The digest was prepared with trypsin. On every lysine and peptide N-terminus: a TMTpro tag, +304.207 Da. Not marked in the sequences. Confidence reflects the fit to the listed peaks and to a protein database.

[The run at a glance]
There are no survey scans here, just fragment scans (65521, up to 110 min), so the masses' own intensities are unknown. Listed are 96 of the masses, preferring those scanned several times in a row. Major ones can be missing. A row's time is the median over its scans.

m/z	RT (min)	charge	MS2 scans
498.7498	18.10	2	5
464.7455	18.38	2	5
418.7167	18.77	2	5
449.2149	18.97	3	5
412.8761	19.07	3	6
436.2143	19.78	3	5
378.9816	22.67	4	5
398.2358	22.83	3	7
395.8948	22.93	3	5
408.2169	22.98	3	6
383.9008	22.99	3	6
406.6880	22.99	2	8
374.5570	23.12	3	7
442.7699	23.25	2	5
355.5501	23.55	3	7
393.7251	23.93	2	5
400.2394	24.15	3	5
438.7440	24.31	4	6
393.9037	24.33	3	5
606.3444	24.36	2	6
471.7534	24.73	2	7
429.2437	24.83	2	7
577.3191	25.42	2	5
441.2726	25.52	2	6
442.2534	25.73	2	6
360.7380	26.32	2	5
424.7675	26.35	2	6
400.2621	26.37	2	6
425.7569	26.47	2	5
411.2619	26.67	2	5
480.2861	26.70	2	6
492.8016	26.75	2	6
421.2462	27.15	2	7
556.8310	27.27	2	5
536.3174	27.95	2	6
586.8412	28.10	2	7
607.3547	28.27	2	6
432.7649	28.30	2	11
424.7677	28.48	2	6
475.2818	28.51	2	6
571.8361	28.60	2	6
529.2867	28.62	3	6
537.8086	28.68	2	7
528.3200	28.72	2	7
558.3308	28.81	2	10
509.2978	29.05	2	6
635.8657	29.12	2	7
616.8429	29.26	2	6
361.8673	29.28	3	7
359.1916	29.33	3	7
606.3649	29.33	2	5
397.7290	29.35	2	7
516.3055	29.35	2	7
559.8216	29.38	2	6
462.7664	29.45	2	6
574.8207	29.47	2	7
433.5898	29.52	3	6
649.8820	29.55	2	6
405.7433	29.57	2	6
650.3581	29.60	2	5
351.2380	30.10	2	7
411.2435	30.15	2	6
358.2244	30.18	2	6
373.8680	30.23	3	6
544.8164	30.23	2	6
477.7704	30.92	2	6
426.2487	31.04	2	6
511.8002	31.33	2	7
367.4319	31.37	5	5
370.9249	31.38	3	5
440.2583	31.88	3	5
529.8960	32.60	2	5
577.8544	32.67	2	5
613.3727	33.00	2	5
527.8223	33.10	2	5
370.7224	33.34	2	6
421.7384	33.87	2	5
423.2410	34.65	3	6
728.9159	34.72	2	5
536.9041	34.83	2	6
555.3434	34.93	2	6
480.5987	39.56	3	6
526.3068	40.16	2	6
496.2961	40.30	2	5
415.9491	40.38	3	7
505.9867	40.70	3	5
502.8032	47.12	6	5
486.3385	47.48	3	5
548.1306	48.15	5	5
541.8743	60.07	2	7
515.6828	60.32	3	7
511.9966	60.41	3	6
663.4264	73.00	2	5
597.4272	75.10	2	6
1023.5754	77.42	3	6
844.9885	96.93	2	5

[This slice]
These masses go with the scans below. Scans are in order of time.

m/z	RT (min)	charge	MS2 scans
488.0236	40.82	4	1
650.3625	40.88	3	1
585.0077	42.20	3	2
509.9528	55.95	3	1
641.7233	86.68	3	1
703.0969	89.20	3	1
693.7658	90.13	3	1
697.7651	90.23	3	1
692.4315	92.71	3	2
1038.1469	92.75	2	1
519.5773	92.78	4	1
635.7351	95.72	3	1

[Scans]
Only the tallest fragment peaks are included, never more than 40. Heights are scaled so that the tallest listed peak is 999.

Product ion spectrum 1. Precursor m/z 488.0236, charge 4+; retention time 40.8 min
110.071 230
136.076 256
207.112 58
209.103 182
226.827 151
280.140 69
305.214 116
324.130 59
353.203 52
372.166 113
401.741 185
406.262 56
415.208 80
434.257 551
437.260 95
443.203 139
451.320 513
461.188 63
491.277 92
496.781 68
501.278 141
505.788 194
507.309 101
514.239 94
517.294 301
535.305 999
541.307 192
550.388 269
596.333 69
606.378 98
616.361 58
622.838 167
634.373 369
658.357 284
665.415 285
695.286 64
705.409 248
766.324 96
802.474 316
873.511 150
Candidates:
* ETVAYAHAHDVK	99%
Assignments:
110.071 230 Imm-H
136.076 256 Imm-Y
207.112 58 unassigned
209.103 182 internal AH
226.827 151 unassigned
280.140 69 internal AHA
305.214 116 whole tag
324.130 59 internal AHD
353.203 52 unassigned
372.166 113 internal YAH
401.741 185 y4++
406.262 56 a1
415.208 80 unassigned
434.257 551 b1
437.260 95 y5++
443.203 139 internal AYAH
451.320 513 y1
461.188 63 internal HAHD
491.277 92 unassigned
496.781 68 y6-H2O++
501.278 141 unassigned
505.788 194 y6++
507.309 101 a2
514.239 94 unassigned
517.294 301 b2-H2O
535.305 999 b2
541.307 192 y7++
550.388 269 y2
596.333 69 unassigned
606.378 98 a3
616.361 58 b3-H2O
622.838 167 y8++
634.373 369 b3
658.357 284 y9++
665.415 285 y3
695.286 64 unassigned
705.409 248 b4
766.324 96 unassigned
802.474 316 y4
873.511 150 y5

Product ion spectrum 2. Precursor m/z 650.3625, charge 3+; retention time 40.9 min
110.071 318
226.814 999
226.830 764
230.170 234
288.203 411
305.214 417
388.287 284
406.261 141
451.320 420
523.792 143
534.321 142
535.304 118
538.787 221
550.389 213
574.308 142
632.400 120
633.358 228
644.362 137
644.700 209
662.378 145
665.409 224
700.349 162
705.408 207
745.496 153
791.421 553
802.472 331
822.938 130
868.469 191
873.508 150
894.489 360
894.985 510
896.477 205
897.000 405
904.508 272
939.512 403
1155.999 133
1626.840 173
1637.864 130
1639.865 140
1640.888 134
The same neutral mass as scan 1, in a different charge state and at about the same time. Shared peaks include that scan's b2, b4, y1, y2, y3, y4 and y5.
Candidates:
* ETVAYAHAHDVK	98%
Assignments:
110.071 318 Imm-H
226.814 999 unassigned
226.830 764 unassigned
230.170 234 unassigned
288.203 411 unassigned
305.214 417 whole tag
388.287 284 unassigned
406.261 141 a1
451.320 420 y1
523.792 143 unassigned
534.321 142 unassigned
535.304 118 b2
538.787 221 b7++
550.389 213 y2
574.308 142 b8++
632.400 120 unassigned
633.358 228 unassigned
644.362 137 precursor-H2O+++
644.700 209 precursor-H2O+++ 13C
662.378 145 unassigned
665.409 224 y3
700.349 162 b10++
705.408 207 b4
745.496 153 unassigned
791.421 553 unassigned
802.472 331 y4
822.938 130 unassigned
868.469 191 b5
873.508 150 y5
894.489 360 unassigned
894.985 510 unassigned
896.477 205 unassigned
897.000 405 unassigned
904.508 272 unassigned
939.512 403 b6
1155.999 133 unassigned
1626.840 173 unassigned
1637.864 130 unassigned
1639.865 140 unassigned
1640.888 134 unassigned

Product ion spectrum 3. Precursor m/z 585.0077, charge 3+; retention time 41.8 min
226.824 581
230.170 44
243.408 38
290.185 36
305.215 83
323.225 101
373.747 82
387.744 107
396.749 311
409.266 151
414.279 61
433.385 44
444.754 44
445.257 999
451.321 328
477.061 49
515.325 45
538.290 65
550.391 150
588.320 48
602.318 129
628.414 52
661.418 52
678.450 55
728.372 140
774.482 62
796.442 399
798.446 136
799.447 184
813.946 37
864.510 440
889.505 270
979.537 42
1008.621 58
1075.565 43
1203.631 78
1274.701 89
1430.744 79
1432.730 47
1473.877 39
Candidates:
* RALEN(+0.98)GEQVK	99%
Assignments:
226.824 581 unassigned
230.170 44 unassigned
243.408 38 unassigned
290.185 36 unassigned
305.215 83 whole tag
323.225 101 b3++
373.747 82 unassigned
387.744 107 b4++
396.749 311 unassigned
409.266 151 unassigned
414.279 61 unassigned
433.385 44 unassigned
444.754 44 unassigned
445.257 999 b5++
451.321 328 y1
477.061 49 unassigned
515.325 45 b2-NH3
538.290 65 b7++
550.391 150 y2
588.320 48 unassigned
602.318 129 b8++
628.414 52 b3-NH3
661.418 52 y3-NH3
678.450 55 y3
728.372 140 unassigned
774.482 62 b4
796.442 399 unassigned
798.446 136 unassigned
799.447 184 unassigned
813.946 37 unassigned
864.510 440 y5
889.505 270 b5
979.537 42 y6
1008.621 58 unassigned
1075.565 43 b7
1203.631 78 b8
1274.701 89 y9-H2O
1430.744 79 unassigned
1432.730 47 unassigned
1473.877 39 unassigned

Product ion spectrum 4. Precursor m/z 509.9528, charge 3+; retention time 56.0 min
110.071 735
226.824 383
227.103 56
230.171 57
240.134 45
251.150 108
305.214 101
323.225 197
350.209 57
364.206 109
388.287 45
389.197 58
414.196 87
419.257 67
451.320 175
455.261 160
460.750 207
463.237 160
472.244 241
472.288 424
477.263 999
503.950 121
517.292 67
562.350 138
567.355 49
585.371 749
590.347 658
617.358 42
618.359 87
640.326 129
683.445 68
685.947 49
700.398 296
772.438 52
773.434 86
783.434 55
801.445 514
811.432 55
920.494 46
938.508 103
Candidates:
* GDLHTDLPSIR	99%
Assignments:
110.071 735 Imm-H
226.824 383 unassigned
227.103 56 unassigned
230.171 57 unassigned
240.134 45 unassigned
251.150 108 internal LH
305.214 101 whole tag
323.225 197 unassigned
350.209 57 unassigned
364.206 109 b4++
388.287 45 unassigned
389.197 58 unassigned
414.196 87 unassigned
419.257 67 unassigned
451.320 175 unassigned
455.261 160 y4-NH3
460.750 207 y8-H2O++
463.237 160 b6-H2O++
472.244 241 b6++
472.288 424 y4
477.263 999 b2
503.950 121 precursor-H2O+++
517.292 67 y9-H2O++
562.350 138 a3
567.355 49 y5-H2O
585.371 749 y5
590.347 658 b3
617.358 42 unassigned
618.359 87 unassigned
640.326 129 unassigned
683.445 68 unassigned
685.947 49 unassigned
700.398 296 y6
772.438 52 unassigned
773.434 86 unassigned
783.434 55 y7-H2O
801.445 514 y7
811.432 55 unassigned
920.494 46 y8-H2O
938.508 103 y8

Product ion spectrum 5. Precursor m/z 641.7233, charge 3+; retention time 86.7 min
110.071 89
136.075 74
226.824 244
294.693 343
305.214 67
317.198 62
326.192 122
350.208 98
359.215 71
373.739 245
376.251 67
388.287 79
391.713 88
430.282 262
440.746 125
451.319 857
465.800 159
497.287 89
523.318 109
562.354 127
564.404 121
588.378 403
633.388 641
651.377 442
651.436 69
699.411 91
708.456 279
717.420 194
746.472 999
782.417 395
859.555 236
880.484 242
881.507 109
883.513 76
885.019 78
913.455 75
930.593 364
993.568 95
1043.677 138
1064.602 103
Candidates:
* SLGALIALYEHK	99%
Assignments:
110.071 89 Imm-H
136.075 74 Imm-Y
226.824 244 unassigned
294.693 343 y2++
305.214 67 whole tag
317.198 62 unassigned
326.192 122 unassigned
350.208 98 y3-H2O++
359.215 71 y3++
373.739 245 unassigned
376.251 67 unassigned
388.287 79 unassigned
391.713 88 unassigned
430.282 262 unassigned
440.746 125 y4++
451.319 857 y1
465.800 159 unassigned
497.287 89 y5++
523.318 109 unassigned
562.354 127 b3
564.404 121 unassigned
588.378 403 y2
633.388 641 b4
651.377 442 unassigned
651.436 69 unassigned
699.411 91 y3-H2O
708.456 279 unassigned
717.420 194 y3
746.472 999 b5
782.417 395 unassigned
859.555 236 b6
880.484 242 y4
881.507 109 unassigned
883.513 76 unassigned
885.019 78 unassigned
913.455 75 unassigned
930.593 364 b7
993.568 95 y5
1043.677 138 b8
1064.602 103 y6

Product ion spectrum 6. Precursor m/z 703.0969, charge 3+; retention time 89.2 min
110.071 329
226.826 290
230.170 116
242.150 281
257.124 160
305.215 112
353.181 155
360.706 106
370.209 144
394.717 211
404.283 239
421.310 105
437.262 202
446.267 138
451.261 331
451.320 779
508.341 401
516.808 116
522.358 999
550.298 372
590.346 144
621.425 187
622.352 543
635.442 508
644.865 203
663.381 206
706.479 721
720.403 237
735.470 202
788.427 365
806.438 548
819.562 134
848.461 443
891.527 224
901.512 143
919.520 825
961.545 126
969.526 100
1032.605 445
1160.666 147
Candidates:
* VW(+31.99)PSILQQIAIAK	90%
Assignments:
110.071 329 unassigned
226.826 290 unassigned
230.170 116 unassigned
242.150 281 internal LQ
257.124 160 internal QQ
305.215 112 whole tag
353.181 155 unassigned
360.706 106 unassigned
370.209 144 internal LQQ
394.717 211 unassigned
404.283 239 b1
421.310 105 unassigned
437.262 202 unassigned
446.267 138 unassigned
451.261 331 unassigned
451.320 779 y1
508.341 401 unassigned
516.808 116 unassigned
522.358 999 y2
550.298 372 unassigned
590.346 144 unassigned
621.425 187 unassigned
622.352 543 b2
635.442 508 y3
644.865 203 unassigned
663.381 206 unassigned
706.479 721 y4
720.403 237 unassigned
735.470 202 unassigned
788.427 365 b4-H2O
806.438 548 b4
819.562 134 y5
848.461 443 unassigned
891.527 224 a5
901.512 143 b5-H2O
919.520 825 b5
961.545 126 unassigned
969.526 100 unassigned
1032.605 445 b6
1160.666 147 b7

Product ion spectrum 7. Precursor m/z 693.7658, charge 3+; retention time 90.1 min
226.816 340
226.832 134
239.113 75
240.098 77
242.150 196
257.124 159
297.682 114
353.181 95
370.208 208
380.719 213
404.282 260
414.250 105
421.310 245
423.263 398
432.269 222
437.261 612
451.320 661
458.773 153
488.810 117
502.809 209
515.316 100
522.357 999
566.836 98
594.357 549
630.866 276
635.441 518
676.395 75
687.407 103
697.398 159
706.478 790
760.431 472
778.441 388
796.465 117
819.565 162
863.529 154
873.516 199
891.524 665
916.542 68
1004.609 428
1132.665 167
Against scan 6, this peptide measures about 27.99 Da lighter. Shared peaks include that scan's b1, y1, y2, y3, y4 and y5. Moved by the same mass: scan 6's b2 to 594.357, b4 to 778.441, b5 to 891.524, b6 to 1004.609, b7 to 1132.665.
Candidates:
* VW(+3.99)PSILQQIAIAK	90%
Assignments:
226.816 340 unassigned
226.832 134 unassigned
239.113 75 unassigned
240.098 77 unassigned
242.150 196 internal LQ
257.124 159 internal QQ
297.682 114 unassigned
353.181 95 unassigned
370.208 208 internal LQQ
380.719 213 unassigned
404.282 260 b1
414.250 105 unassigned
421.310 245 unassigned
423.263 398 unassigned
432.269 222 unassigned
437.261 612 unassigned
451.320 661 y1
458.773 153 unassigned
488.810 117 unassigned
502.809 209 unassigned
515.316 100 unassigned
522.357 999 y2
566.836 98 unassigned
594.357 549 b2
630.866 276 unassigned
635.441 518 y3
676.395 75 unassigned
687.407 103 unassigned
697.398 159 unassigned
706.478 790 y4
760.431 472 b4-H2O
778.441 388 b4
796.465 117 unassigned
819.565 162 y5
863.529 154 a5
873.516 199 b5-H2O
891.524 665 b5
916.542 68 unassigned
1004.609 428 b6
1132.665 167 b7

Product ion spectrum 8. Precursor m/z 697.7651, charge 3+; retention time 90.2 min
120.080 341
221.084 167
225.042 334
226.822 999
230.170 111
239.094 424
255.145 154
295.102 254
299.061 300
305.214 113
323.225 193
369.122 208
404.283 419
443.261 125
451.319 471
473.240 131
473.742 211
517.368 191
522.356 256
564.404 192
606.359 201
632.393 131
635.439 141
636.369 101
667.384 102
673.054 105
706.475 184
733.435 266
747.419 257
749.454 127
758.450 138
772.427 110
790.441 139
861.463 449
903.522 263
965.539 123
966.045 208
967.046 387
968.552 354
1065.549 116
Compared with scan 7, the neutral mass is about 12.00 Da heavier. The peaks in common include scan 7's b1, y1, y2, y3 and y4. Shifted by that mass: that scan's b2 to 606.359, b4 to 790.441, b5 to 903.522.
Candidates:
* VW(+15.99)PSILQQIAIAK	75%
Assignments:
120.080 341 unassigned
221.084 167 unassigned
225.042 334 unassigned
226.822 999 unassigned
230.170 111 unassigned
239.094 424 unassigned
255.145 154 unassigned
295.102 254 unassigned
299.061 300 unassigned
305.214 113 whole tag
323.225 193 unassigned
369.122 208 unassigned
404.283 419 b1
443.261 125 unassigned
451.319 471 y1
473.240 131 unassigned
473.742 211 unassigned
517.368 191 unassigned
522.356 256 y2
564.404 192 unassigned
606.359 201 b2
632.393 131 unassigned
635.439 141 y3
636.369 101 unassigned
667.384 102 unassigned
673.054 105 unassigned
706.475 184 y4
733.435 266 unassigned
747.419 257 unassigned
749.454 127 unassigned
758.450 138 unassigned
772.427 110 b4-H2O
790.441 139 b4
861.463 449 unassigned
903.522 263 b5
965.539 123 unassigned
966.045 208 unassigned
967.046 387 unassigned
968.552 354 unassigned
1065.549 116 unassigned

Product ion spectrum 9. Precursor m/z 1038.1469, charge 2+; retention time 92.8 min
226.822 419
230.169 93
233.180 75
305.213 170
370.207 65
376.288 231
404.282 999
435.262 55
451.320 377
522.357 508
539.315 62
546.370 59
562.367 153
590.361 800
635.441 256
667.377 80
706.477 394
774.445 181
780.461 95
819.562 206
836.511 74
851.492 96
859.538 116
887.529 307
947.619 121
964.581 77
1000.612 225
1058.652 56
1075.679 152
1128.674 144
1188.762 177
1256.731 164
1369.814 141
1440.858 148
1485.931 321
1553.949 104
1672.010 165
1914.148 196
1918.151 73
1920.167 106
Relative to scan 7, the neutral mass is about 4.00 Da lighter. Shared peaks include that scan's b1, y1, y2, y3, y4 and y5. Moved by the same mass: that scan's b2 to 590.361, b4 to 774.445, b5 to 887.529, b6 to 1000.612, b7 to 1128.674.
Candidates:
* VWPSILQQIAIAK	99%
Assignments:
226.822 419 unassigned
230.169 93 unassigned
233.180 75 unassigned
305.213 170 whole tag
370.207 65 internal LQQ
376.288 231 a1
404.282 999 b1
435.262 55 unassigned
451.320 377 y1
522.357 508 y2
539.315 62 internal PSILQ
546.370 59 unassigned
562.367 153 a2
590.361 800 b2
635.441 256 y3
667.377 80 internal PSILQQ
706.477 394 y4
774.445 181 b4
780.461 95 unassigned
819.562 206 y5
836.511 74 y12++
851.492 96 unassigned
859.538 116 a5
887.529 307 b5
947.619 121 y6
964.581 77 unassigned
1000.612 225 b6
1058.652 56 y7-NH3
1075.679 152 y7
1128.674 144 b7
1188.762 177 y8
1256.731 164 b8
1369.814 141 b9
1440.858 148 b10
1485.931 321 y11
1553.949 104 b11
1672.010 165 y12
1914.148 196 unassigned
1918.151 73 unassigned
1920.167 106 unassigned

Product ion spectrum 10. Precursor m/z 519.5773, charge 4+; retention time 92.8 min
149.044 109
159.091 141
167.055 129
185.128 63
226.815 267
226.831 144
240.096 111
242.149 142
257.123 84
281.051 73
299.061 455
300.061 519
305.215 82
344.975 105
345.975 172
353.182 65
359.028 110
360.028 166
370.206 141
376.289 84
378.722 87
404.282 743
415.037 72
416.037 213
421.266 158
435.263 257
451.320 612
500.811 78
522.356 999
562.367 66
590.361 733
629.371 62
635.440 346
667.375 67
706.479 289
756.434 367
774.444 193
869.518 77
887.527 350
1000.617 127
Same neutral mass as scan 9, at another charge and at about the same time. Recurring here: scan 9's b2, b4, b5, b6, y1, y2, y3 and y4.
Candidates:
* VWPSILQQIAIAK	99%
Assignments:
149.044 109 unassigned
159.091 141 Imm-W
167.055 129 unassigned
185.128 63 internal IA
226.815 267 unassigned
226.831 144 unassigned
240.096 111 unassigned
242.149 142 internal LQ
257.123 84 internal QQ
281.051 73 unassigned
299.061 455 unassigned
300.061 519 unassigned
305.215 82 whole tag
344.975 105 unassigned
345.975 172 unassigned
353.182 65 unassigned
359.028 110 unassigned
360.028 166 unassigned
370.206 141 internal LQQ
376.289 84 a1
378.722 87 unassigned
404.282 743 b1
415.037 72 unassigned
416.037 213 unassigned
421.266 158 unassigned
435.263 257 unassigned
451.320 612 y1
500.811 78 unassigned
522.356 999 y2
562.367 66 a2
590.361 733 b2
629.371 62 unassigned
635.440 346 y3
667.375 67 internal PSILQQ
706.479 289 y4
756.434 367 b4-H2O
774.444 193 b4
869.518 77 b5-H2O
887.527 350 b5
1000.617 127 b6

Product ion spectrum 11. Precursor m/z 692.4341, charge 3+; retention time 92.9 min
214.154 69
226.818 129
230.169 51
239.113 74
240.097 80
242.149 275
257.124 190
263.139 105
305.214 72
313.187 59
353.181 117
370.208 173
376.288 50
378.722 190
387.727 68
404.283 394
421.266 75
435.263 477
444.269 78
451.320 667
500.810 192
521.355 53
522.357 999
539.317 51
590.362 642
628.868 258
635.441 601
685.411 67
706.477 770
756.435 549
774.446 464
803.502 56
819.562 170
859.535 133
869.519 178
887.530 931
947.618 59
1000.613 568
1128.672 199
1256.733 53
Same neutral mass as scan 10, at another charge and at about the same time. Recurring here: scan 10's b2, b4, b5, b6, y1, y2, y3 and y4.
Candidates:
* VWPSILQQIAIAK	99%
Assignments:
214.154 69 internal LQ-CO
226.818 129 unassigned
230.169 51 unassigned
239.113 74 unassigned
240.097 80 unassigned
242.149 275 internal LQ
257.124 190 internal QQ
263.139 105 unassigned
305.214 72 whole tag
313.187 59 internal QIA
353.181 117 unassigned
370.208 173 internal LQQ
376.288 50 a1
378.722 190 unassigned
387.727 68 unassigned
404.283 394 b1
421.266 75 unassigned
435.263 477 unassigned
444.269 78 unassigned
451.320 667 y1
500.810 192 unassigned
521.355 53 unassigned
522.357 999 y2
539.317 51 internal PSILQ
590.362 642 b2
628.868 258 unassigned
635.441 601 y3
685.411 67 unassigned
706.477 770 y4
756.435 549 b4-H2O
774.446 464 b4
803.502 56 unassigned
819.562 170 y5
859.535 133 a5
869.519 178 b5-H2O
887.530 931 b5
947.618 59 y6
1000.613 568 b6
1128.672 199 b7
1256.733 53 b8

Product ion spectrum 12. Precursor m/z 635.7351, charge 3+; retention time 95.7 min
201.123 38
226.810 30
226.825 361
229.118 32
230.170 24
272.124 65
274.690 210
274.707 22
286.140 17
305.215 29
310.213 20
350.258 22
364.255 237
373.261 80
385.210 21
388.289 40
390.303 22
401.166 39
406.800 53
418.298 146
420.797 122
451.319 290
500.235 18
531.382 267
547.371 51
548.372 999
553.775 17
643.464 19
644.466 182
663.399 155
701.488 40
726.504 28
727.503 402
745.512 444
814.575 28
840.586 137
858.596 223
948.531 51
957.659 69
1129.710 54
Candidates:
* LILTLVGDLDPK	99%
Assignments:
201.123 38 internal DL-CO
226.810 30 unassigned
226.825 361 unassigned
229.118 32 internal DL
230.170 24 unassigned
272.124 65 internal VGD
274.690 210 y2++
274.707 22 unassigned
286.140 17 internal GDL
305.215 29 whole tag
310.213 20 unassigned
350.258 22 unassigned
364.255 237 unassigned
373.261 80 unassigned
385.210 21 internal LVGD
388.289 40 unassigned
390.303 22 a1
401.166 39 internal GDLD
406.800 53 unassigned
418.298 146 b1
420.797 122 unassigned
451.319 290 y1
500.235 18 unassigned
531.382 267 b2
547.371 51 unassigned
548.372 999 y2
553.775 17 unassigned
643.464 19 unassigned
644.466 182 b3
663.399 155 y3
701.488 40 unassigned
726.504 28 unassigned
727.503 402 b4-H2O
745.512 444 b4
814.575 28 unassigned
840.586 137 b5-H2O
858.596 223 b5
948.531 51 y6
957.659 69 b6
1129.710 54 b8

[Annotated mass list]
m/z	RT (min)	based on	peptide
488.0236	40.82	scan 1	ETVAYAHAHDVK
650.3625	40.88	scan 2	ETVAYAHAHDVK
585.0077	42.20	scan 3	RALEN(+0.98)GEQVK
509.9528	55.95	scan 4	GDLHTDLPSIR
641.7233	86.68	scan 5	SLGALIALYEHK
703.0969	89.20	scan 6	VW(+31.99)PSILQQIAIAK
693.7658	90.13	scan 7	VW(+3.99)PSILQQIAIAK
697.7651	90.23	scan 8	VW(+15.99)PSILQQIAIAK (uncertain)
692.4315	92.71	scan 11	VWPSILQQIAIAK
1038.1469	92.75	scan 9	VWPSILQQIAIAK
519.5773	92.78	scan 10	VWPSILQQIAIAK
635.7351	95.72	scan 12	LILTLVGDLDPK